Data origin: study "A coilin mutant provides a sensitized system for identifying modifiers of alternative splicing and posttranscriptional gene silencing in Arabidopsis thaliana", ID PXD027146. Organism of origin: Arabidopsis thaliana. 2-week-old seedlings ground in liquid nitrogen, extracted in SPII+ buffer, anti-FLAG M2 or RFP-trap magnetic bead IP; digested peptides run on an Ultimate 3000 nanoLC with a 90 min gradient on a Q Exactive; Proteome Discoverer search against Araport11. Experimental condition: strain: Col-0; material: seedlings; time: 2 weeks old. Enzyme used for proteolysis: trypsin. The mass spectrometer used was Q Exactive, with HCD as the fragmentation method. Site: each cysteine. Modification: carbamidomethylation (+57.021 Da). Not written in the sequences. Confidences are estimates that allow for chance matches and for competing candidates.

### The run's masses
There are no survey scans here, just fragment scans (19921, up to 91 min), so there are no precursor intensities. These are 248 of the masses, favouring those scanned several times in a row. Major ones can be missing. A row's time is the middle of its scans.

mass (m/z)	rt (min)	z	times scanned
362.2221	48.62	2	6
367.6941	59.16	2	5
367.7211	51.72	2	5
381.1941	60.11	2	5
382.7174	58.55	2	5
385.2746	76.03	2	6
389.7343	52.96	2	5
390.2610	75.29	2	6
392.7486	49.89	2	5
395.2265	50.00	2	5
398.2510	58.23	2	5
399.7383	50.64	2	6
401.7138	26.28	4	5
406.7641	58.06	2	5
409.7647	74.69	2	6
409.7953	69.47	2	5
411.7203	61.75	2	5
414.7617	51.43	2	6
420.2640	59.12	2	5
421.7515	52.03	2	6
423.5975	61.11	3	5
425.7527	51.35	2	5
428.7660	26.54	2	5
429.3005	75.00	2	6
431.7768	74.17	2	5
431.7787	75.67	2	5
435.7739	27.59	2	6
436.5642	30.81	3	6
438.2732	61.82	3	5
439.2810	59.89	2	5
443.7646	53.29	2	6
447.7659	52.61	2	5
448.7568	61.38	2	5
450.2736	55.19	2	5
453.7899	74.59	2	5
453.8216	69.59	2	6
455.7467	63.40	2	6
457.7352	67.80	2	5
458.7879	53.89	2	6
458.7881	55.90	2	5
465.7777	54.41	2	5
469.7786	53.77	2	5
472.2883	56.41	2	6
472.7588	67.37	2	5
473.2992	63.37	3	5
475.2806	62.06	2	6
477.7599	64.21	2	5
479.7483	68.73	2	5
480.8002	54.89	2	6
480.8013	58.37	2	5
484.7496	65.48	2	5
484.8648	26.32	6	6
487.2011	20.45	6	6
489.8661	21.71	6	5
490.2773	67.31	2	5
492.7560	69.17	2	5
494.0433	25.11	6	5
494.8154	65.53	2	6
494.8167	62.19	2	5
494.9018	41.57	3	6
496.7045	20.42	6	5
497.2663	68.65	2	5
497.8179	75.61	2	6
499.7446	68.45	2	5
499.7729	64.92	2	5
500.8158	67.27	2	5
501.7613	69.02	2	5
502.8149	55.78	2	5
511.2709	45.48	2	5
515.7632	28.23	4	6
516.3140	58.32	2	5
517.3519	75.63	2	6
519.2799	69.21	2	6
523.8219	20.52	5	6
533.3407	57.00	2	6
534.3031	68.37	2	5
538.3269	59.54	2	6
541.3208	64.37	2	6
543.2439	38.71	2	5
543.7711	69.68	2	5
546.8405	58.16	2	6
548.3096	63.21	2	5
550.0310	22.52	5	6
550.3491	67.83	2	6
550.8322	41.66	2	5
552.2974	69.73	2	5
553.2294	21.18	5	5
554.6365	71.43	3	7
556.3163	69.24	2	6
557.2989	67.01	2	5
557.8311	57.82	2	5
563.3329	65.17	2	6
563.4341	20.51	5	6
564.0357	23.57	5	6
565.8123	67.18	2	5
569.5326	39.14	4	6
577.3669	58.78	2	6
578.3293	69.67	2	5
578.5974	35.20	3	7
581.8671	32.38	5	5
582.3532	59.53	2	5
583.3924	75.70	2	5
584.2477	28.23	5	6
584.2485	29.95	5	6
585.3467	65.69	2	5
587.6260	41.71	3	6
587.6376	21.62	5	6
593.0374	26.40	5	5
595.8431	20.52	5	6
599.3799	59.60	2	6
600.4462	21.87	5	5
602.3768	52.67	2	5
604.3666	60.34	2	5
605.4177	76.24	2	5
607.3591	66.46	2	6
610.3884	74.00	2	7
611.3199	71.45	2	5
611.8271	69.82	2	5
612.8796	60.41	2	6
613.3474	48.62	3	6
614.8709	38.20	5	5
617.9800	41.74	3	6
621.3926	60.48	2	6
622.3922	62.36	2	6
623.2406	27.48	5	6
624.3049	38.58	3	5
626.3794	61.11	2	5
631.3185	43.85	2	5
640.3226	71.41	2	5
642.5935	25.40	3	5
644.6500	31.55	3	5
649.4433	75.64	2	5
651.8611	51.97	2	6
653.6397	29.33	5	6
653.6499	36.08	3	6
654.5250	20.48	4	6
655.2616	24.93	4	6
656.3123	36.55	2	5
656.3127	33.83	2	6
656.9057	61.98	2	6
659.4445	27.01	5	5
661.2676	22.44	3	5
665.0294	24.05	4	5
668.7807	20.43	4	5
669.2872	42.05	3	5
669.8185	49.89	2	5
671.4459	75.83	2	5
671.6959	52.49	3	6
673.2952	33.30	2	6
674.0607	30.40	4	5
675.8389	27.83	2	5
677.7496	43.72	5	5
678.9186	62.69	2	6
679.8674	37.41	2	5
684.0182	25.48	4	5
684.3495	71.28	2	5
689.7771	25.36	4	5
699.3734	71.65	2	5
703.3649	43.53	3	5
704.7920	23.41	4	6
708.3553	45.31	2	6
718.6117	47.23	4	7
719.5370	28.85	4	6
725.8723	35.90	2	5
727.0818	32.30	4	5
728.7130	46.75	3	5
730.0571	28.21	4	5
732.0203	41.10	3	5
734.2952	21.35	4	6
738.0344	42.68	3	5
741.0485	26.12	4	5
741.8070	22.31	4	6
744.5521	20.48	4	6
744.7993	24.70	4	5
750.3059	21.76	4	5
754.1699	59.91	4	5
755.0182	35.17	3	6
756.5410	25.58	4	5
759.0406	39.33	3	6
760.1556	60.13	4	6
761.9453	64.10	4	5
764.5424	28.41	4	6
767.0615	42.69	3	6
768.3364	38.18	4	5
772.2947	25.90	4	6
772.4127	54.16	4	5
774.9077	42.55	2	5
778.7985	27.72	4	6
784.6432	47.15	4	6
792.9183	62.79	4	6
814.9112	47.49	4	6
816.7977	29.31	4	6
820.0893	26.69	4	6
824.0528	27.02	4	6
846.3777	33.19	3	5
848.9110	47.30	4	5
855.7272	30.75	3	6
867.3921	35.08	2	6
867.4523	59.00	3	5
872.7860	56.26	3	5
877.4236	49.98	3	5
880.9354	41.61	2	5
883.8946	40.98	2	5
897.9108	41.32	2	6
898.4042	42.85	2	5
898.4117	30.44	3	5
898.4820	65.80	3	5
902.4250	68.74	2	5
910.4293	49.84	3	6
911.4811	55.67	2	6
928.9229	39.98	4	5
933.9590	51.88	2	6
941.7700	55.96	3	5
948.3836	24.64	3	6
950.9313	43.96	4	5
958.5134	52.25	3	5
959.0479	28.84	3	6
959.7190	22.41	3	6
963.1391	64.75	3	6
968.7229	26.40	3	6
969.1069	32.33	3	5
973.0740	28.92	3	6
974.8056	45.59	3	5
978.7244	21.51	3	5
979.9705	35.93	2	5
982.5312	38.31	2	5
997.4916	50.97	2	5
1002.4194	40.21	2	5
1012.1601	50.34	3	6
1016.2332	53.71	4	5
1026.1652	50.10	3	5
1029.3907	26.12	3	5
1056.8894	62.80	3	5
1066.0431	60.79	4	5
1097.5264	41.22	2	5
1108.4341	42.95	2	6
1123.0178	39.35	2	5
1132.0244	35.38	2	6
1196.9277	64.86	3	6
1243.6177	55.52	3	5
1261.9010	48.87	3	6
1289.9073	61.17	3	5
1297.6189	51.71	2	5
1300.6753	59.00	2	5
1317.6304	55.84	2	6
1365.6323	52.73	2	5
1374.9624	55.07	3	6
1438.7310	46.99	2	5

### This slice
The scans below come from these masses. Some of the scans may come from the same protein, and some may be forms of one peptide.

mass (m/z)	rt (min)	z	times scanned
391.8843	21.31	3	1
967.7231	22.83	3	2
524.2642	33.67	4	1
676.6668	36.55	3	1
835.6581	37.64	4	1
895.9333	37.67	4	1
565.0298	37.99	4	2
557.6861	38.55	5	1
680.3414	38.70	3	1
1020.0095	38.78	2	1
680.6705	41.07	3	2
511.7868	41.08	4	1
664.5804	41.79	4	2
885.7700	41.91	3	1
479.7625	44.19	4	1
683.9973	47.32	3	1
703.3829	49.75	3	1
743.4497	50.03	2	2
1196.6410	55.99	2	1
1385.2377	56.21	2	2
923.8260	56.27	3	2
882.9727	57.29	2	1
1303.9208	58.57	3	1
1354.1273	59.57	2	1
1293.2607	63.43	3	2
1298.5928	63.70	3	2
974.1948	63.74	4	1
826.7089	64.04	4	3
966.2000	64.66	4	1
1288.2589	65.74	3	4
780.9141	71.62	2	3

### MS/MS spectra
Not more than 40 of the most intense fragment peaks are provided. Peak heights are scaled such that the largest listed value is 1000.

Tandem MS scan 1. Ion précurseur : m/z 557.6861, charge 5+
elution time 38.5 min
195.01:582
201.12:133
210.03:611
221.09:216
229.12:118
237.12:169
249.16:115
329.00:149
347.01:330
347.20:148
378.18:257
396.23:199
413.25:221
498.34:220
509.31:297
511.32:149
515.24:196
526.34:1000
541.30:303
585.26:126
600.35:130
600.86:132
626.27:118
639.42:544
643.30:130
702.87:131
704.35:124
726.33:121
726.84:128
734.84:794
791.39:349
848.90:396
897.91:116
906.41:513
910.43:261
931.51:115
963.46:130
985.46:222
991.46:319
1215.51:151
Sequence: KGVQLLYGLDDLPRPSQMEQHCAK selected as M+1
Conf.: 0.99
From: F18O14.25 (Q9LN45)
Fragment annotation: 201.12 is y2-NH3; 221.09 is YG internal; 229.12 is LD internal; 378.18 is y3; 396.23 is b4-NH3; 413.25 is b4; 498.34 is a5; 509.31 is b5-NH3; 515.24 is y4; 526.34 is b5; 626.27 is y5-NH3; 639.42 is b6; 643.30 is y5; 726.33 is y12-NH3^2+; 734.84 is y12^2+; 791.39 is y13^2+; 848.90 is y14^2+; 897.91 is y15-NH3^2+; 906.41 is y15^2+; 991.46 is y17^2+; 1215.51 is y10

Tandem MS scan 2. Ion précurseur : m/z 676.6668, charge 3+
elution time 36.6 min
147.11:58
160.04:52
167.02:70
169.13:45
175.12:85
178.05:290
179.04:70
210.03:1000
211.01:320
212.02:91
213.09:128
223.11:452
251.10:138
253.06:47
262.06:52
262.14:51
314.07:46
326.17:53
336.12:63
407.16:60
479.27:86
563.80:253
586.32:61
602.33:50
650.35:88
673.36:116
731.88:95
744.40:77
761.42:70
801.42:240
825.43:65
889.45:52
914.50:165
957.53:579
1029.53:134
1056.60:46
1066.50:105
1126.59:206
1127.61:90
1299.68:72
Sequence: SYESVYGDAVPVKELSER
Conf.: 0.90
From: Proteasome subunit alpha type-3 (PAG1, O23715)
Fragment annotation: 175.12 is y1; 223.11 is a2; 251.10 is b2; 336.12 is YGD internal; 407.16 is YGDA internal; 479.27 is y8^2+; 650.35 is y12^2+; 731.88 is y13^2+; 761.42 is y6; 889.45 is y16^2+; 957.53 is y8; 1056.60 is y9; 1299.68 is y12
Apparently also in the isolation window: AGVPDLGAAQDLAR, 2+, precursor 677.36. Ions: 602.33 is y5; 673.36 is y6; 744.40 is y7; 801.42 is y8; 914.50 is y9; 1029.53 is y10; 1126.59 is y11

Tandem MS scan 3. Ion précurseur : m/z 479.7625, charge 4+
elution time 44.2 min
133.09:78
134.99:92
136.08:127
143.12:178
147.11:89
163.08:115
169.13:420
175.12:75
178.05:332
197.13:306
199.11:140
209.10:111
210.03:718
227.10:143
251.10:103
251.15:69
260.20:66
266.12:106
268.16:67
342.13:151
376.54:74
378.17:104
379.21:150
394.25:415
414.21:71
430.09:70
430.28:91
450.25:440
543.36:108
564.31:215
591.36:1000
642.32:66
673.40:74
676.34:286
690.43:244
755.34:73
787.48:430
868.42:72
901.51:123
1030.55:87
Sequence: AHGLAPEIPEDLYHLIK
Conf.: 0.99
From: Small ribosomal subunit protein uS15z (RPS13A, P59223) (or a close relative)
Fragment annotation: 136.08 is Y immonium; 147.11 is y1; 209.10 is b2; 260.20 is y2; 266.12 is b3; 342.13 is PED internal; 376.54 is y9^3+; 379.21 is b4; 414.21 is LYH internal; 450.25 is b5; 564.31 is y9^2+; 673.40 is y5; 676.34 is b7; 755.34 is PEDLYH internal; 901.51 is y7; 1030.55 is y8
Apparently also in the isolation window: GLPVLGVFR, 2+, precursor 479.30. Ions: 175.12 is y1; 268.16 is b3; 591.36 is y5; 690.43 is y6; 787.48 is y7

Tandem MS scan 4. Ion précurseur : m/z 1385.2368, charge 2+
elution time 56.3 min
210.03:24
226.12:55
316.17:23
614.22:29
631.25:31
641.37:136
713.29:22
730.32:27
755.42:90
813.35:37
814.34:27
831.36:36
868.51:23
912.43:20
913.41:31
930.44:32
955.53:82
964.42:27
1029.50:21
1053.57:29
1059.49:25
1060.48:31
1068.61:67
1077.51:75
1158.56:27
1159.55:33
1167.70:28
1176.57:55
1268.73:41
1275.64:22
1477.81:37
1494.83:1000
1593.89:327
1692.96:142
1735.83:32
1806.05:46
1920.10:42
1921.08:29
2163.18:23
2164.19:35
Sequence: FVSLCGGENLVVPETVLSLNPQQLR
Conf.: 0.99
From: F18O14.25 (Q9LN45)
Fragment annotation: 226.12 is PQ internal; 316.17 is b3-H2O; 641.37 is y5; 755.42 is y6; 868.51 is y7; 955.53 is y8; 964.42 is b9; 1053.57 is y19^2+; 1059.49 is b10-H2O; 1060.48 is b10-NH3; 1068.61 is y9; 1077.51 is b10; 1158.56 is b11-H2O; 1159.55 is b11-NH3; 1167.70 is y10; 1176.57 is b11; 1268.73 is y11; 1275.64 is b12; 1477.81 is y13-NH3; 1494.83 is y13; 1593.89 is y14; 1692.96 is y15; 1806.05 is y16; 1920.10 is y17; 2163.18 is y20; 2164.19 is y20 13C

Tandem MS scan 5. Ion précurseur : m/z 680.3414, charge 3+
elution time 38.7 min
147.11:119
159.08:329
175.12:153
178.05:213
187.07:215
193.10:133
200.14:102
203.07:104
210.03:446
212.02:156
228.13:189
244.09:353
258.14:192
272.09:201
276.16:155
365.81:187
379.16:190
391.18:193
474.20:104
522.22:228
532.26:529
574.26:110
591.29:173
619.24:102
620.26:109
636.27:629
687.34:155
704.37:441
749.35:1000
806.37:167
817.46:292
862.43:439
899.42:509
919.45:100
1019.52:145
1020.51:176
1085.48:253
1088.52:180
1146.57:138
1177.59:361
Sequence: KYQNGILSDSAILNMDEK
Conf.: 0.99
From: F18O14.25 (Q9LN45)
Fragment annotation: 147.11 is y1; 159.08 is SA internal; 200.14 is LN-CO internal; 203.07 is SD internal; 228.13 is LN internal; 258.14 is y2-H2O; 276.16 is y2; 391.18 is y3; 474.20 is LNMD internal; 522.22 is y4; 574.26 is b5-NH3; 591.29 is b5; 619.24 is y5-NH3; 636.27 is y5; 687.34 is b6-NH3; 704.37 is b6; 749.35 is y6; 817.46 is b7; 862.43 is y7; 1019.52 is b9; 1020.51 is y9; 1088.52 is b10-H2O; 1177.59 is b11

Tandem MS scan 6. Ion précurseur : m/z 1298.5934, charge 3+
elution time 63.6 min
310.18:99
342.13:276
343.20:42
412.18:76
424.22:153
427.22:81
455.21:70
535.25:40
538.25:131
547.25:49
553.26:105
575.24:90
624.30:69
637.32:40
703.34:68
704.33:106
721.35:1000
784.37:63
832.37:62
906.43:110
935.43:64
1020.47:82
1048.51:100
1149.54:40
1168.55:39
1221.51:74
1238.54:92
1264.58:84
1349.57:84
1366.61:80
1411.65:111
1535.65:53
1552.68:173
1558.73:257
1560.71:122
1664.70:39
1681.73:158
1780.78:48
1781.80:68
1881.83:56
Sequence: DKVSLTCMITDFFPEDITVEWQW[+31.9898]NGQPAENYK
Conf.: 0.90
Fragment annotation: 310.18 is y2; 342.13 is PED internal; 343.20 is b3; 412.18 is PAEN internal; 424.22 is y3; 455.21 is PEDI internal; 535.25 is y4-H2O; 553.26 is y4; 624.30 is y5; 703.34 is y6-H2O; 704.33 is y6-NH3; 721.35 is y6; 906.43 is y8; 935.43 is b8; 1020.47 is y9; 1048.51 is b9; 1221.51 is y10-NH3; 1238.54 is y10; 1264.58 is b11; 1349.57 is y11-NH3; 1366.61 is y11; 1411.65 is b12; 1535.65 is y12-NH3; 1552.68 is y12; 1558.73 is b13; 1664.70 is y13-NH3; 1681.73 is y13; 1780.78 is y14; 1881.83 is y15

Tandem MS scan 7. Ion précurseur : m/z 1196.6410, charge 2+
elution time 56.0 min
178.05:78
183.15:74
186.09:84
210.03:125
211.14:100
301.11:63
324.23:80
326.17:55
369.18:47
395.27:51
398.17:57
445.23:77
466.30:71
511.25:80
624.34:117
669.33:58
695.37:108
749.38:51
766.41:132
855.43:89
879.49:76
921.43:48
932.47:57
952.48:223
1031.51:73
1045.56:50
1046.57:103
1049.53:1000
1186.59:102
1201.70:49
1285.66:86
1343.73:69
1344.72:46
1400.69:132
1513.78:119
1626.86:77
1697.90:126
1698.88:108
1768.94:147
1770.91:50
Sequence: NADPLLAALIDVHPPPTFESFK
Conf.: 0.90
From: F18O14.25 (Q9LN45)
Fragment annotation: 183.15 is PL-CO internal; 186.09 is b2; 211.14 is PL internal; 301.11 is b3; 324.23 is PLL internal; 326.17 is DPL internal; 395.27 is PLLA internal; 398.17 is b4; 466.30 is PLLAA internal; 511.25 is b5; 624.34 is b6; 669.33 is PPPTFE internal; 695.37 is b7; 766.41 is b8; 855.43 is y7; 879.49 is b9; 952.48 is y8; 1031.51 is y9-H2O; 1046.57 is y19^2+; 1049.53 is y9; 1186.59 is y10; 1285.66 is y11; 1343.73 is b13; 1400.69 is y12; 1513.78 is y13; 1626.86 is y14; 1697.90 is y15; 1768.94 is y16

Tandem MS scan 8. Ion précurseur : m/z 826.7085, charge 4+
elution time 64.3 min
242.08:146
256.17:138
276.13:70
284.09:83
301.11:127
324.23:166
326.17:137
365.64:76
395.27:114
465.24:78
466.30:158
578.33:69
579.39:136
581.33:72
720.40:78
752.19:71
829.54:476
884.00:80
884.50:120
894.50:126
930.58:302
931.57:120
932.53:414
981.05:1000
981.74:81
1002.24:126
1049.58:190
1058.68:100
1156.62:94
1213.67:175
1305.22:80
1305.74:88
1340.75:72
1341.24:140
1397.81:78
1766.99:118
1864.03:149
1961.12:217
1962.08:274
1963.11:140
Compared with scan 7, the neutral mass is about 911.54 Da heavier. The peaks in common include that scan's b3. Shifted by that mass: that scan's y7 to 1766.99 (y15 here), y8 to 1864.03 (y16 here).
Sequence: NADPLLAALIDVHPPPTFESFKTPFLALIR
Conf.: 0.90
From: F18O14.25 (Q9LN45)
Fragment annotation: 256.17 is LAA internal; 284.09 is b3-NH3; 301.11 is b3; 324.23 is PLL internal; 326.17 is DPL internal; 395.27 is PLLA internal; 465.24 is IDVH internal; 466.30 is PLLAA internal; 579.39 is PLLAAL internal; 829.54 is y7; 884.00 is y15^2+; 884.50 is y15^2+ 13C; 930.58 is y8; 932.53 is y16^2+; 981.05 is y17^2+; 1049.58 is y18^2+; 1058.68 is y9; 1156.62 is y20^2+; 1305.22 is y23^2+; 1340.75 is y24^2+; 1766.99 is y15; 1864.03 is y16; 1961.12 is y17

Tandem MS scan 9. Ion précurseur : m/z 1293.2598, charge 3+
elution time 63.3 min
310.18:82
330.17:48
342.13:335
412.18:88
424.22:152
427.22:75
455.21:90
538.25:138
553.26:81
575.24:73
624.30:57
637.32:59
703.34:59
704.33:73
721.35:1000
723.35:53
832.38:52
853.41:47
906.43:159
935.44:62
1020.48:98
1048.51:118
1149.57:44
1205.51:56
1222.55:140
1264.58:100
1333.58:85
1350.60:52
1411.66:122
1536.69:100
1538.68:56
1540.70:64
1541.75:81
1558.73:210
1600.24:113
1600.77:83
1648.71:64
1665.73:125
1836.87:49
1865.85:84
Compared with scan 6, the neutral mass is about 16.00 Da lighter. The peaks in common include that scan's b13, y2, y3, y4, y5, y6, y8 and y9. Shifted by that mass: that scan's y10 to 1222.55, y11 to 1350.60, y12 to 1536.69, y13 to 1665.73, y15 to 1865.85.
Sequence: DKVSLTCMITDFFPEDITVEWQW[+15.9949]NGQPAENYK
Conf.: 0.90
Fragment annotation: 310.18 is y2; 330.17 is ITD internal; 342.13 is PED internal; 412.18 is PAEN internal; 424.22 is y3; 455.21 is PEDI internal; 553.26 is y4; 624.30 is y5; 703.34 is y6-H2O; 704.33 is y6-NH3; 721.35 is y6; 832.38 is y7-NH3; 906.43 is y8; 935.44 is b8; 1020.48 is y9; 1048.51 is b9; 1149.57 is b10; 1205.51 is y10-NH3; 1222.55 is y10; 1264.58 is b11; 1333.58 is y11-NH3; 1350.60 is y11; 1411.66 is b12; 1536.69 is y12; 1540.70 is b13-H2O; 1558.73 is b13; 1648.71 is y13-NH3; 1665.73 is y13; 1865.85 is y15

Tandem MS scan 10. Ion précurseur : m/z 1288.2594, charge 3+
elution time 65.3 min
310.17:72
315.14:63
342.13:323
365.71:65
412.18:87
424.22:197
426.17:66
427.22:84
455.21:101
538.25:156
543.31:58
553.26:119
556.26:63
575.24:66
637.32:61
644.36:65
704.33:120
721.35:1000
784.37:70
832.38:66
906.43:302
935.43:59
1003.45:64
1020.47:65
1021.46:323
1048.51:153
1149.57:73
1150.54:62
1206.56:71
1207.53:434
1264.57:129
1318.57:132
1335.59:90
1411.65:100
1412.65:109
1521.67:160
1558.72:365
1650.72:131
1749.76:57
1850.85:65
Compared with scan 9, this peptide measures about 15.00 Da lighter. Recurring here: scan 9's b11, b12, b13, y2, y3, y4, y6 and y8. Moved by the same mass: that scan's y10 to 1207.53, y11 to 1335.59, y12 to 1521.67, y13 to 1650.72, y15 to 1850.85.
Sequence: DKVSLTCMITDFFPEDITVEWQWN[+0.9840]GQPAENYK
Conf.: 0.98
Fragment annotation: 310.17 is y2; 315.14 is WQ internal; 342.13 is PED internal; 412.18 is PAEN internal; 424.22 is y3; 455.21 is PEDI internal; 543.31 is b5; 553.26 is y4; 556.26 is PEDIT internal; 575.24 is PAENY internal; 644.36 is b6; 721.35 is y6; 832.38 is y7-NH3; 906.43 is y8; 935.43 is b8; 1003.45 is y9-H2O; 1021.46 is y9; 1048.51 is b9; 1149.57 is b10; 1207.53 is y10; 1264.57 is b11; 1318.57 is y11-NH3; 1335.59 is y11; 1411.65 is b12; 1412.65 is b23-H2O^2+; 1521.67 is y12; 1558.72 is b13; 1650.72 is y13; 1850.85 is y15

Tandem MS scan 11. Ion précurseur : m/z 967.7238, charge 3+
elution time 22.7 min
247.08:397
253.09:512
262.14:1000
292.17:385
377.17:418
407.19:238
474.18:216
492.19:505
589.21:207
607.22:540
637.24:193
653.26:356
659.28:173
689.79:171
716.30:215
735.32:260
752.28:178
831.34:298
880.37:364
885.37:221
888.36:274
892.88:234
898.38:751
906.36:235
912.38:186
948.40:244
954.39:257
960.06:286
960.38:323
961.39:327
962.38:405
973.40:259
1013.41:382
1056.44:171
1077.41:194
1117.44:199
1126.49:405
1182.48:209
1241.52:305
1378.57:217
Sequence: SGCEAFHTDELCCRGHYNSPNTCK selected as M+1
Conf.: 0.60
From: Pathogenesis-related thaumatin superfamily protein (At2g28790, A0A1P8B068), if the peptide is right
Fragment annotation: 948.40 is y15^2+; 961.39 is precursor-H2O^3+; 1056.44 is y17^2+; 1378.57 is y22^2+

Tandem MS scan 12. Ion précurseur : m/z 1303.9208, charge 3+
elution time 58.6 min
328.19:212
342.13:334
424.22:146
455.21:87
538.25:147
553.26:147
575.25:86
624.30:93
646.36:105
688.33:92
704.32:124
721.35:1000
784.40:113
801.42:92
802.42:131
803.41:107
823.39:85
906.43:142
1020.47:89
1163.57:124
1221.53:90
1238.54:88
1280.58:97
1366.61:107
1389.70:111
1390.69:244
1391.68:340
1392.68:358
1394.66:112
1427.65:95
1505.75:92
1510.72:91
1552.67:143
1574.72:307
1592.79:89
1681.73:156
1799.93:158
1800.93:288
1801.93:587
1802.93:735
Sequence: DKVSLTCM[+15.9949]ITDFFPEDITVEWQW[+31.9898]NGQPAENYK
Conf.: 0.40
Fragment annotation: 342.13 is PED internal; 424.22 is y3; 455.21 is PEDI internal; 553.26 is y4; 575.25 is PAENY internal; 624.30 is y5; 704.32 is y6-NH3; 721.35 is y6; 906.43 is y8; 1020.47 is y9; 1221.53 is y10-NH3; 1238.54 is y10; 1280.58 is b11; 1366.61 is y11; 1427.65 is b12; 1510.72 is b13-CH4SO; 1552.67 is y12; 1574.72 is b13; 1681.73 is y13

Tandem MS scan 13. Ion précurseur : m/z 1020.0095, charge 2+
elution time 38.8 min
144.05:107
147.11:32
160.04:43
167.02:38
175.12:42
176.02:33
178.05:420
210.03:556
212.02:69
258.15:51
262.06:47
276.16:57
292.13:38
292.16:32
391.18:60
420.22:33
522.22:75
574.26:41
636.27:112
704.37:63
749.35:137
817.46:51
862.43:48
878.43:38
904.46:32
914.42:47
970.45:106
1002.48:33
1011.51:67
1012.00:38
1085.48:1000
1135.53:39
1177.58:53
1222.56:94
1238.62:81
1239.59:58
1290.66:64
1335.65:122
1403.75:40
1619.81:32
Same neutral mass as scan 5, at another charge and at about the same time. The peaks in common include scan 5's b11, y1, y2, y3, y4, y5, y6 and y7.
Sequence: KYQNGILSDSAILNMDEK
Conf.: 0.99
From: F18O14.25 (Q9LN45)
Fragment annotation: 147.11 is y1; 258.15 is y2-H2O; 276.16 is y2; 292.16 is b2; 391.18 is y3; 420.22 is b3; 522.22 is y4; 574.26 is b5-NH3; 636.27 is y5; 704.37 is b6; 749.35 is y6; 817.46 is b7; 862.43 is y7; 1002.48 is b9-NH3; 1135.53 is y10; 1177.58 is b11; 1222.56 is y11; 1290.66 is b12; 1335.65 is y12; 1403.75 is b13; 1619.81 is y15

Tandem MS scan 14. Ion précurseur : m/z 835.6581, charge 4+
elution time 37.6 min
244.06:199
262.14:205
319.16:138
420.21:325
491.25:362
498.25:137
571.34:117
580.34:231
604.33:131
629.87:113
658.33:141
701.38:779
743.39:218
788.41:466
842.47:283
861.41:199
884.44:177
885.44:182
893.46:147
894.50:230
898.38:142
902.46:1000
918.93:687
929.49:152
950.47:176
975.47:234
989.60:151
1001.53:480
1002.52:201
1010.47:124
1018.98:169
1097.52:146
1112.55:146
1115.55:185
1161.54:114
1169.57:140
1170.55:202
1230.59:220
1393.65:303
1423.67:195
Sequence: KLTLDGDVSGEDYKAEDISSSQVNSPLATDGK
Conf.: 0.99
From: F18O14.25 (Q9LN45)
Fragment annotation: 319.16 is y3; 420.21 is y4; 491.25 is y5; 498.25 is PLATD internal; 571.34 is b5; 604.33 is y6; 701.38 is y7; 743.39 is b7; 788.41 is y8; 842.47 is b8; 861.41 is b16^2+; 884.44 is y9-H2O; 885.44 is y9-NH3; 902.46 is y9; 918.93 is b17^2+; 929.49 is b9; 950.47 is b27^3+; 975.47 is b18^2+; 1001.53 is y10; 1010.47 is b19-NH3^2+; 1018.98 is b19^2+; 1097.52 is b21-NH3^2+; 1112.55 is y11-NH3; 1115.55 is b11; 1161.54 is b22-NH3^2+; 1230.59 is b12; 1393.65 is b13

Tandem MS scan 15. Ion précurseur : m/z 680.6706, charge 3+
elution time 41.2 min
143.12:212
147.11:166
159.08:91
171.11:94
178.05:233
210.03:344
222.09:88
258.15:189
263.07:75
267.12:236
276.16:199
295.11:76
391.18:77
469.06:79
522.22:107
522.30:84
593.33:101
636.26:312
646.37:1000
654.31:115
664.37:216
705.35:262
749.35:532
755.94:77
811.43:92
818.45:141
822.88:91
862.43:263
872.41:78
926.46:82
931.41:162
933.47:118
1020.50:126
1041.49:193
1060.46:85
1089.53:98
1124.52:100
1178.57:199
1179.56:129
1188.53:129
Against scan 13, the neutral mass is about 0.99 Da heavier. The peaks in common include that scan's y1, y2, y3, y4, y5, y6 and y7. Moved by the same mass: that scan's b6 to 705.35, b11 to 1178.57.
Sequence: KYQN[+0.9840]GILSDSAILNMDEK
Conf.: 0.90
From: F18O14.25 (Q9LN45)
Fragment annotation: 147.11 is y1; 258.15 is y2-H2O; 276.16 is y2; 391.18 is y3; 522.22 is y4; 636.26 is y5; 705.35 is b6; 749.35 is y6; 862.43 is y7; 933.47 is y8; 1020.50 is b9; 1178.57 is b11

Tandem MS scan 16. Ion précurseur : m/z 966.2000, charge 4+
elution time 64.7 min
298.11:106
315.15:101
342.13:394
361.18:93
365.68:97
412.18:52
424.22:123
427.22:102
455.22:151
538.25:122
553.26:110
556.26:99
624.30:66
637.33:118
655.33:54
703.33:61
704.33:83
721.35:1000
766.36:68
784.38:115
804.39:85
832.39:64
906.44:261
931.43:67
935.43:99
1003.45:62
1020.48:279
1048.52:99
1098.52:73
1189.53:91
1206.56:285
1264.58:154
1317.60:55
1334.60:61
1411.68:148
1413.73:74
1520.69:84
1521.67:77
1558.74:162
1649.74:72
Relative to scan 10, the neutral mass is about 0.99 Da lighter. Recurring here: scan 10's b8, b9, b11, b13, y3, y4, y6 and y8. Moved by the same mass: scan 10's y9 to 1020.48, y10 to 1206.56, y12 to 1520.69, y13 to 1649.74.
Sequence: DKVSLTCMITDFFPEDITVEWQWNGQPAENYK
Conf.: 0.99
Fragment annotation: 315.15 is WQ internal; 342.13 is PED internal; 361.18 is y6^2+; 412.18 is PAEN internal; 424.22 is y3; 455.22 is PEDI internal; 553.26 is y4; 556.26 is PEDIT internal; 624.30 is y5; 655.33 is PEDITV internal; 704.33 is y6-NH3; 721.35 is y6; 804.39 is b7; 832.39 is y7-NH3; 906.44 is y8; 935.43 is b8; 1003.45 is y9-NH3; 1020.48 is y9; 1048.52 is b9; 1098.52 is b19-NH3^2+; 1189.53 is y10-NH3; 1206.56 is y10; 1264.58 is b11; 1317.60 is y11-NH3; 1520.69 is y12; 1558.74 is b13; 1649.74 is y13

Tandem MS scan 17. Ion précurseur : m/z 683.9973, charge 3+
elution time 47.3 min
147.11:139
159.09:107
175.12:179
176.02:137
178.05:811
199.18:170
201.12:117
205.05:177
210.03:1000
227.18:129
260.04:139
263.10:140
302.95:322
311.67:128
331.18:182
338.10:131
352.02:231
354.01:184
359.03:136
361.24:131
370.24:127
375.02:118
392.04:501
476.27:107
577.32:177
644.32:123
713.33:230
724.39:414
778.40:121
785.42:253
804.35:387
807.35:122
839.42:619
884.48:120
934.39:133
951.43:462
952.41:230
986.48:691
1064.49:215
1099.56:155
Sequence: KLQNCCFLFDFTDTIK
Conf.: 0.99
From: Serine/threonine protein phosphatase 2A 57 kDa regulatory subunit B' beta isoform (B'BETA, O04376)
Fragment annotation: 147.11 is y1; 361.24 is y3; 370.24 is b3; 476.27 is y4; 577.32 is y5; 644.32 is b5; 724.39 is y6; 804.35 is b6; 839.42 is y7; 934.39 is b7-NH3; 951.43 is b7; 986.48 is y8; 1064.49 is b8; 1099.56 is y9

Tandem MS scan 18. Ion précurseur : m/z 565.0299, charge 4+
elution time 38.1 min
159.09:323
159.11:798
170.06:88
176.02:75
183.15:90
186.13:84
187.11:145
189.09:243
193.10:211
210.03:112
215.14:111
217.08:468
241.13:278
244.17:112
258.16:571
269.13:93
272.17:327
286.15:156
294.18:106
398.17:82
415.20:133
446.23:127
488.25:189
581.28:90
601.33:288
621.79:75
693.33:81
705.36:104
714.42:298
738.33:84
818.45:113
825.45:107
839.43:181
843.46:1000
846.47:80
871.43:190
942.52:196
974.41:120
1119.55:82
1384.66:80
Sequence: SVSELPIM[+15.9949]HQDWLN[-17.0265]GKEFK
Conf.: 0.35
Fragment annotation: 159.09 is W immonium; 159.11 is a2; 187.11 is b2; 294.18 is y2; 415.20 is DWL internal; 581.28 is y14^3+; 705.36 is y6; 738.33 is PIM[+15.9949]HQD internal; 818.45 is y7; 839.43 is y14-CH4SO^2+; 871.43 is y14^2+; 1119.55 is y9; 1384.66 is y11

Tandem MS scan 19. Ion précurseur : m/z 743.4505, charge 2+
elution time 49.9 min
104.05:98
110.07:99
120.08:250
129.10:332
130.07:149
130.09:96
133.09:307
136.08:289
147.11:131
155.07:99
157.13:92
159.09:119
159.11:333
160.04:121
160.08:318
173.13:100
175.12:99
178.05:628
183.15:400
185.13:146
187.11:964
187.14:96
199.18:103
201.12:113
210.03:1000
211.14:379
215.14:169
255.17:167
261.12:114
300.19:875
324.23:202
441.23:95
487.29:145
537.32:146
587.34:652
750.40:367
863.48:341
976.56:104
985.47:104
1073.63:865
Sequence: SVILPIIYPTLEK
Conf.: 0.99
From: Serine/threonine protein phosphatase 2A 57 kDa regulatory subunit B' beta isoform (B'BETA, O04376)
Fragment annotation: 129.10 is y1-H2O; 130.09 is y1-NH3; 136.08 is Y immonium; 147.11 is y1; 159.11 is a2; 183.15 is LP-CO internal; 187.11 is b2; 187.14 is TL-CO internal; 211.14 is LP internal; 215.14 is TL internal; 261.12 is YP internal; 300.19 is b3; 324.23 is ILP internal; 441.23 is PTLE internal; 487.29 is PIIY internal; 537.32 is y9^2+; 587.34 is y5; 750.40 is y6; 863.48 is y7; 976.56 is y8; 1073.63 is y9

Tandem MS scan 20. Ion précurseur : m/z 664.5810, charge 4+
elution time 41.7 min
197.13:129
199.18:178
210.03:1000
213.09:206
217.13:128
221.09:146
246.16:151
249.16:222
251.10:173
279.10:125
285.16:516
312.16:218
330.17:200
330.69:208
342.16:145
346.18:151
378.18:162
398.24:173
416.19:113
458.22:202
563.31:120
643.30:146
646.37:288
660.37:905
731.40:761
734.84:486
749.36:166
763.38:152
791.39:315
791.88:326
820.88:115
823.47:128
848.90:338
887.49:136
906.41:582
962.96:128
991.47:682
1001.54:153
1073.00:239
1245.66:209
Sequence: GVQLLYGLDDLPRPSQMEQHCAK
Conf.: 0.99
From: F18O14.25 (Q9LN45)
Fragment annotation: 221.09 is YG internal; 285.16 is b3; 378.18 is y3; 398.24 is b4; 643.30 is y5; 731.40 is b7; 734.84 is y12^2+; 791.39 is y13^2+; 848.90 is y14^2+; 906.41 is y15^2+; 962.96 is y16^2+; 991.47 is y17^2+; 1073.00 is y18^2+

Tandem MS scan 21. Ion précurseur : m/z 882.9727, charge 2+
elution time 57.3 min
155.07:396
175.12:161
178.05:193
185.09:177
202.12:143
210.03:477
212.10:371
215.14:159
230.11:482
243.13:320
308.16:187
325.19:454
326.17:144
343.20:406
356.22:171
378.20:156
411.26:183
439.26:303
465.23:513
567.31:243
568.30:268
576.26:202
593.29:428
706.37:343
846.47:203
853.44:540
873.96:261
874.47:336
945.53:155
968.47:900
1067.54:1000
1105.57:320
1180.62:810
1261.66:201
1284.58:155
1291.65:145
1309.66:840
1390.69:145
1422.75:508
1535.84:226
Sequence: QTLLELVDFIQSGSSK
Conf.: 0.99
From: Serine/threonine protein phosphatase 2A 57 kDa regulatory subunit B' beta isoform (B'BETA, O04376)
Fragment annotation: 202.12 is a2; 212.10 is b2-H2O; 215.14 is TL internal; 230.11 is b2; 243.13 is LE internal; 325.19 is b3-H2O; 326.17 is b3-NH3; 343.20 is b3; 356.22 is LLE internal; 378.20 is y4; 439.26 is b4-NH3; 465.23 is y5; 567.31 is b5-H2O; 568.30 is b5-NH3; 576.26 is y6-NH3; 593.29 is y6; 706.37 is y7; 853.44 is y8; 873.96 is precursor-H2O^2+; 874.47 is precursor-H2O^2+ 13C; 968.47 is y9; 1067.54 is y10; 1180.62 is y11; 1291.65 is y12-H2O; 1309.66 is y12; 1422.75 is y13; 1535.84 is y14

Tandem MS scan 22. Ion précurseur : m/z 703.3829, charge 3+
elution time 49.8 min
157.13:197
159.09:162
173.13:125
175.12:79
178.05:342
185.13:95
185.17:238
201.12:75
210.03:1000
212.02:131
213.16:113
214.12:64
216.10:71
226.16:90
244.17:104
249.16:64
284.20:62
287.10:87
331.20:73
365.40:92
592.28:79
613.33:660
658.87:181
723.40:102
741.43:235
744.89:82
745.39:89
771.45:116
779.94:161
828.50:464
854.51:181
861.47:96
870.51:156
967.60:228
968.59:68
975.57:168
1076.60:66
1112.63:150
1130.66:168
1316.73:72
Sequence: ALFLWNNEHIVGLIAQNR
Conf.: 0.90
From: Serine/threonine protein phosphatase 2A 57 kDa regulatory subunit B' beta isoform (B'BETA, O04376)
Fragment annotation: 157.13 is a2; 159.09 is W immonium; 175.12 is y1; 185.13 is b2; 745.39 is b6; 771.45 is y7; 870.51 is y8

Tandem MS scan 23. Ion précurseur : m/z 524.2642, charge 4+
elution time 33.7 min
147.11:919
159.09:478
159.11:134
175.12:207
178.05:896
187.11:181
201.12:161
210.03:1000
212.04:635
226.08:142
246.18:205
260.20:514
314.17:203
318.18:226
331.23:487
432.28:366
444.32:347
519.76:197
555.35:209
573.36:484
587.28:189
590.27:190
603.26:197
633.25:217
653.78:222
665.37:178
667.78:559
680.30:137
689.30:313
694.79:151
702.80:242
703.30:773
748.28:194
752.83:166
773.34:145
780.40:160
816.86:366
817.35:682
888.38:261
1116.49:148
Sequence: QDYKDDATREEAVELALK
Conf.: 0.90
From: Proteasome subunit alpha type-4-A (PAC1, O81148)
Fragment annotation: 147.11 is y1; 226.08 is b2-H2O; 260.20 is y2; 314.17 is ELA internal; 331.23 is y3; 444.32 is y4; 519.76 is precursor-H2O^4+; 555.35 is y5-H2O; 573.36 is y5; 603.26 is b10-NH3^2+; 633.25 is b5-NH3; 665.37 is y12^2+; 667.78 is b11-NH3^2+; 702.80 is b12-H2O^2+; 703.30 is b12-NH3^2+; 748.28 is b6-NH3; 752.83 is b13-NH3^2+; 780.40 is y14^2+; 816.86 is b14-H2O^2+; 817.35 is b14-NH3^2+

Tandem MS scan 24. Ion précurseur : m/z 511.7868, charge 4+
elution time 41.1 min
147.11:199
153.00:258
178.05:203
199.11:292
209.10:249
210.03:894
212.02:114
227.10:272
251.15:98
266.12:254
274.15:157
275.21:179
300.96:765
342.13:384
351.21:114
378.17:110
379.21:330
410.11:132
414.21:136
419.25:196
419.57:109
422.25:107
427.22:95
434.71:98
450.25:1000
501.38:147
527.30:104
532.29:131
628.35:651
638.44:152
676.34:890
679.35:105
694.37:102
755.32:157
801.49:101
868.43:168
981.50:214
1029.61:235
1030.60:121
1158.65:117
Compared with scan 3, this peptide measures about 128.10 Da heavier. Shared peaks include scan 3's b2, b3, b4, b5, b7 and y1. Shifted by that mass, divided by the ion's charge: that scan's y5 to 801.49 (y6 here), y7 to 1029.61 (y8 here), y8 to 1158.65 (y9 here), y9^2+ to 628.35 (y10^2+ here), y9^3+ to 419.25 (y10^3+ here).
Sequence: AHGLAPEIPEDLYHLIKK
Conf.: 0.99
From: Small ribosomal subunit protein uS15z (RPS13A, P59223) (or a close relative)
Fragment annotation: 147.11 is y1; 199.11 is PE-CO internal; 209.10 is b2; 227.10 is PE internal; 251.15 is HL internal; 266.12 is b3; 274.15 is b6^2+; 275.21 is y2; 342.13 is PED internal; 351.21 is a4; 379.21 is b4; 414.21 is LYH internal; 419.25 is y10^3+; 422.25 is a5; 450.25 is b5; 501.38 is y4; 527.30 is LYHL internal; 628.35 is y10^2+; 638.44 is y5; 676.34 is b7; 801.49 is y6; 1029.61 is y8; 1158.65 is y9

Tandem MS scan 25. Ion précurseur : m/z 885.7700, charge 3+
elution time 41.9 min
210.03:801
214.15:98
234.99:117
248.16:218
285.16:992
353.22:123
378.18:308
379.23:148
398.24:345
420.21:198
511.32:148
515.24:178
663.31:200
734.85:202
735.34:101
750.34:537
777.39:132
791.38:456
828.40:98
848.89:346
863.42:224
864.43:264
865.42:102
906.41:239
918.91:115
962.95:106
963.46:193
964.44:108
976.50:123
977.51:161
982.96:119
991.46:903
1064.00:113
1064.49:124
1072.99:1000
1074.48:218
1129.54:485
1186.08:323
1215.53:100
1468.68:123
Same neutral mass as scan 20, at another charge and at about the same time. Shared peaks include that scan's y3, y12^2+, y13^2+, y14^2+, y15^2+, y16^2+, y17^2+ and y18^2+.
Sequence: GVQLLYGLDDLPRPSQMEQHCAK
Conf.: 0.99
From: F18O14.25 (Q9LN45)
Fragment annotation: 285.16 is b3; 378.18 is y3; 398.24 is b4; 511.32 is b5; 515.24 is y4; 734.85 is y12^2+; 791.38 is y13^2+; 848.89 is y14^2+; 906.41 is y15^2+; 962.95 is y16^2+; 963.46 is y16^2+ 13C; 982.96 is y17-NH3^2+; 991.46 is y17^2+; 1064.00 is y18-H2O^2+; 1064.49 is y18-NH3^2+; 1072.99 is y18^2+; 1129.54 is y19^2+; 1186.08 is y20^2+; 1215.53 is y10; 1468.68 is y12

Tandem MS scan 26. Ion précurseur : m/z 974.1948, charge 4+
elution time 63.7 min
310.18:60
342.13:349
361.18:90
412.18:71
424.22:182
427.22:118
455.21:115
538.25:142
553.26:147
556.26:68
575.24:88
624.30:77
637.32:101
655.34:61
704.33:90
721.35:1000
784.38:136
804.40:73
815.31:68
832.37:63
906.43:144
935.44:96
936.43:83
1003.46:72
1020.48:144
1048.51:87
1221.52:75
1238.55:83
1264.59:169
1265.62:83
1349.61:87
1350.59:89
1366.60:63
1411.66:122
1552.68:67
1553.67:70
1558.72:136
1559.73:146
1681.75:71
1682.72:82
The same neutral mass as scan 6, in a different charge state and at about the same time. Recurring here: scan 6's y5, y6, y8, y9, y10, y11, y12 and y13.
Sequence: DKVSLTCMITDFFPEDITVEWQW[+31.9898]NGQPAENYK
Conf.: 0.90
Fragment annotation: 310.18 is y2; 342.13 is PED internal; 361.18 is y6^2+; 412.18 is PAEN internal; 424.22 is y3; 455.21 is PEDI internal; 553.26 is y4; 556.26 is PEDIT internal; 575.24 is PAENY internal; 624.30 is y5; 704.33 is y6-NH3; 721.35 is y6; 804.40 is b7; 906.43 is y8; 935.44 is b8; 1003.46 is y9-NH3; 1020.48 is y9; 1048.51 is b9; 1221.52 is y10-NH3; 1238.55 is y10; 1264.59 is b11; 1366.60 is y11; 1411.66 is b12; 1552.68 is y12; 1558.72 is b13; 1559.73 is b13 13C; 1681.75 is y13

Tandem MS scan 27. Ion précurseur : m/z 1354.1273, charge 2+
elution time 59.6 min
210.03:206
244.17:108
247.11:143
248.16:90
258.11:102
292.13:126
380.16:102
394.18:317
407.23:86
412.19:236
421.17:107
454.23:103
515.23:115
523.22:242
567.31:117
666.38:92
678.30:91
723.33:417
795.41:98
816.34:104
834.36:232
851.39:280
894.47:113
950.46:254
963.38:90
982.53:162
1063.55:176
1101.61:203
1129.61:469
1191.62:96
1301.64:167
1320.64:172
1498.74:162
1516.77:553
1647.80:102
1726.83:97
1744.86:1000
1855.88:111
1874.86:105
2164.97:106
Sequence: YTFMYQEPMPVEQLVQSLCDTK
Conf.: 0.99
From: Proteasome subunit alpha type-4-A (PAC1, O81148)
Fragment annotation: 247.11 is b2-H2O; 248.16 is y2; 258.11 is QE internal; 292.13 is YQ internal; 380.16 is TFM internal; 394.18 is b3-H2O; 412.19 is b3; 421.17 is YQE internal; 454.23 is PVEQ internal; 523.22 is y4; 567.31 is PVEQL internal; 666.38 is PVEQLV internal; 723.33 is y6; 816.34 is b6-H2O; 834.36 is b6; 851.39 is y7; 950.46 is y8; 963.38 is b7; 1063.55 is y9; 1191.62 is y10; 1320.64 is y11; 1498.74 is y13-H2O; 1516.77 is y13; 1647.80 is y14; 1726.83 is y15-H2O; 1744.86 is y15; 1855.88 is y16-H2O

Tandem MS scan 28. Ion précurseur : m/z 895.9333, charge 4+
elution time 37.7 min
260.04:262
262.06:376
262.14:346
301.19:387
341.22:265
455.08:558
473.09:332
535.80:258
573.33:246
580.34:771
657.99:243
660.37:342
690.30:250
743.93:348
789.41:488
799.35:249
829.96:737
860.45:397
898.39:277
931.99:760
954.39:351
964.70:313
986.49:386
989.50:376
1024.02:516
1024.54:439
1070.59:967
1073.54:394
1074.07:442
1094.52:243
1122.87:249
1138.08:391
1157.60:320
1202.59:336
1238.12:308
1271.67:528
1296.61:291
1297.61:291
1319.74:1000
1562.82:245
Sequence: LTLDGDVSGEDYKAEDISSSQVNSPLATDGKSPGK
Conf.: 0.90
From: F18O14.25 (Q9LN45)
Fragment annotation: 301.19 is y3; 535.80 is y11^2+; 573.33 is y6; 789.41 is y8; 860.45 is y9; 1070.59 is y11; 1094.52 is y22^2+; 1122.87 is y33^3+; 1157.60 is y12; 1271.67 is y13; 1297.61 is y25^2+

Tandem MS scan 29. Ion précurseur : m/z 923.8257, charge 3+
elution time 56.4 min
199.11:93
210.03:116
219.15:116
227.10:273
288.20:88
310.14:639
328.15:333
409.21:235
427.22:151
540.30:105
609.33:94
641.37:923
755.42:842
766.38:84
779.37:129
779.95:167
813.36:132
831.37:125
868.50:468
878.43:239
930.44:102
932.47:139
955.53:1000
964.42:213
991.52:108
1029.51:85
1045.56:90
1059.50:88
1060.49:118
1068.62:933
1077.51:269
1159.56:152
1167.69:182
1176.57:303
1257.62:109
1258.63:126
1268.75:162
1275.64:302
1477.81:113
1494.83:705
The same neutral mass as scan 4, in a different charge state and at about the same time. Recurring here: that scan's b12, y5, y6, y7, y8, y9, y10 and y13.
Sequence: FVSLCGGENLVVPETVLSLNPQQLR
Conf.: 0.99
From: F18O14.25 (Q9LN45)
Fragment annotation: 199.11 is PE-CO internal; 219.15 is a2; 227.10 is PE internal; 288.20 is y2; 310.14 is PET-H2O internal; 328.15 is PET internal; 427.22 is VPET internal; 540.30 is PETVL internal; 641.37 is y5; 755.42 is y6; 868.50 is y7; 955.53 is y8; 964.42 is b9; 1068.62 is y9; 1077.51 is b10; 1167.69 is y10; 1176.57 is b11; 1275.64 is b12; 1477.81 is y13-NH3; 1494.83 is y13

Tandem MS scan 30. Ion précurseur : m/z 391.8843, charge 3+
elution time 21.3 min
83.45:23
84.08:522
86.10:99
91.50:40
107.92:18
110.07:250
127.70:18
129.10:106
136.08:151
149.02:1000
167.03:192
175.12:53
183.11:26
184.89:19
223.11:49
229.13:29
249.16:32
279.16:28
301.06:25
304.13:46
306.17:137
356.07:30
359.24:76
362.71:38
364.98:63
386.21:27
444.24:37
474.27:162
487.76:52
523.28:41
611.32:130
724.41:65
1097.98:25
Sequence: KASYLHDLAR
Conf.: 0.99
From: F18O14.25 (Q9LN45)
Fragment annotation: 84.08 is K-NH3 immonium; 86.10 is L/I immonium; 110.07 is H immonium; 136.08 is Y immonium; 175.12 is y1; 183.11 is b2-NH3; 229.13 is y2-NH3; 306.17 is y5^2+; 359.24 is y3; 362.71 is y6^2+; 386.21 is precursor-NH3^3+; 444.24 is y7^2+; 474.27 is y4; 487.76 is y8^2+; 523.28 is y9^2+; 611.32 is y5; 724.41 is y6

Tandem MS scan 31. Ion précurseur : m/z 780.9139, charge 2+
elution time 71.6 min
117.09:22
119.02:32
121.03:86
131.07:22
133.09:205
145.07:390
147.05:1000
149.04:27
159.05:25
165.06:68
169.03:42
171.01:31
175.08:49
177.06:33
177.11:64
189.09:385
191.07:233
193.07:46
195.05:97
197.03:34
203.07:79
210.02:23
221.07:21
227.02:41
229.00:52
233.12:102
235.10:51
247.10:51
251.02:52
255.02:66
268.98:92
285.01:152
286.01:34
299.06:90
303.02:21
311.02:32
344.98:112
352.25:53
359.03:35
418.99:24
Sequence: no reliable match

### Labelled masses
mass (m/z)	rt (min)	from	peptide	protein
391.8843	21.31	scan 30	KASYLHDLAR	F18O14.25 (Q9LN45)
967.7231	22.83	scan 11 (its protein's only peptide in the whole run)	SGCEAFHTDELCCRGHYNSPNTCK selected as M+1 (uncertain)	Pathogenesis-related thaumatin superfamily protein (A0A1P8B068), if the peptide is right (rests on one peptide)
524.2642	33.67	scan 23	QDYKDDATREEAVELALK	PAC1
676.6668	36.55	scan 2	SYESVYGDAVPVKELSER	PAG1
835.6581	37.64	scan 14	KLTLDGDVSGEDYKAEDISSSQVNSPLATDGK	F18O14.25 (Q9LN45)
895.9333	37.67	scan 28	LTLDGDVSGEDYKAEDISSSQVNSPLATDGKSPGK	F18O14.25 (Q9LN45)
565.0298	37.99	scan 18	SVSELPIM[+15.9949]HQDWLN[-17.0265]GKEFK (only a guess)	-
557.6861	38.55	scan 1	KGVQLLYGLDDLPRPSQMEQHCAK selected as M+1	F18O14.25 (Q9LN45)
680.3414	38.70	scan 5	KYQNGILSDSAILNMDEK	F18O14.25 (Q9LN45)
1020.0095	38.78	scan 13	KYQNGILSDSAILNMDEK	F18O14.25 (Q9LN45)
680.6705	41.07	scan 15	KYQN[+0.9840]GILSDSAILNMDEK	F18O14.25 (Q9LN45)
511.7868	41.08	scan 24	AHGLAPEIPEDLYHLIKK	RPS13A (or a close relative)
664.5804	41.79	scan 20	GVQLLYGLDDLPRPSQMEQHCAK	F18O14.25 (Q9LN45)
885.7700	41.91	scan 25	GVQLLYGLDDLPRPSQMEQHCAK	F18O14.25 (Q9LN45)
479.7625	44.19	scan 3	AHGLAPEIPEDLYHLIK	RPS13A (or a close relative)
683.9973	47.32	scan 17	KLQNCCFLFDFTDTIK	B'BETA
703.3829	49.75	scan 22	ALFLWNNEHIVGLIAQNR	B'BETA
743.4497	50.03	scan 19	SVILPIIYPTLEK	B'BETA
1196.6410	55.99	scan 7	NADPLLAALIDVHPPPTFESFK	F18O14.25 (Q9LN45)
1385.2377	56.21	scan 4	FVSLCGGENLVVPETVLSLNPQQLR	F18O14.25 (Q9LN45)
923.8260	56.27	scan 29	FVSLCGGENLVVPETVLSLNPQQLR	F18O14.25 (Q9LN45)
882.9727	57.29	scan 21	QTLLELVDFIQSGSSK	B'BETA
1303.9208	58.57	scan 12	DKVSLTCM[+15.9949]ITDFFPEDITVEWQW[+31.9898]NGQPAENYK (only a guess)	-
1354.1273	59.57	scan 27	YTFMYQEPMPVEQLVQSLCDTK	PAC1
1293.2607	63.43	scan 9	DKVSLTCMITDFFPEDITVEWQW[+15.9949]NGQPAENYK	-
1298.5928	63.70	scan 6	DKVSLTCMITDFFPEDITVEWQW[+31.9898]NGQPAENYK	-
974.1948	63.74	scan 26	DKVSLTCMITDFFPEDITVEWQW[+31.9898]NGQPAENYK	-
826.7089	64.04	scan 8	NADPLLAALIDVHPPPTFESFKTPFLALIR	F18O14.25 (Q9LN45)
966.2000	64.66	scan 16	DKVSLTCMITDFFPEDITVEWQWNGQPAENYK	-
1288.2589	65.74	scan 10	DKVSLTCMITDFFPEDITVEWQWN[+0.9840]GQPAENYK	-
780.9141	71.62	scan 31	no label	-

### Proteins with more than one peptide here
- Scans 1, 4, 5, 7, 8, 13, 14, 15, 20, 25, 28, 29 and 30: 9 peptides of F18O14.25 (Q9LN45). These scans cover residues 79-114, 148-177, 196-220, 228-255 and 295-318 of its 1314 residues.
- Scans 3 and 24: 2 peptides of Small ribosomal subunit protein uS15z (RPS13A, P59223). These scans cover residues 77-94 of its 151 residues. Each could also come from a close relative.
- Scans 17, 19, 21 and 22: 4 peptides of Serine/threonine protein phosphatase 2A 57 kDa regulatory subunit B' beta isoform (B'BETA, O04376). These scans cover residues 90-105, 115-130 and 392-422 of its 499 residues.
- Scans 23 and 27: 2 peptides of Proteasome subunit alpha type-4-A (PAC1, O81148). These scans cover residues 97-118 and 177-194 of its 250 residues.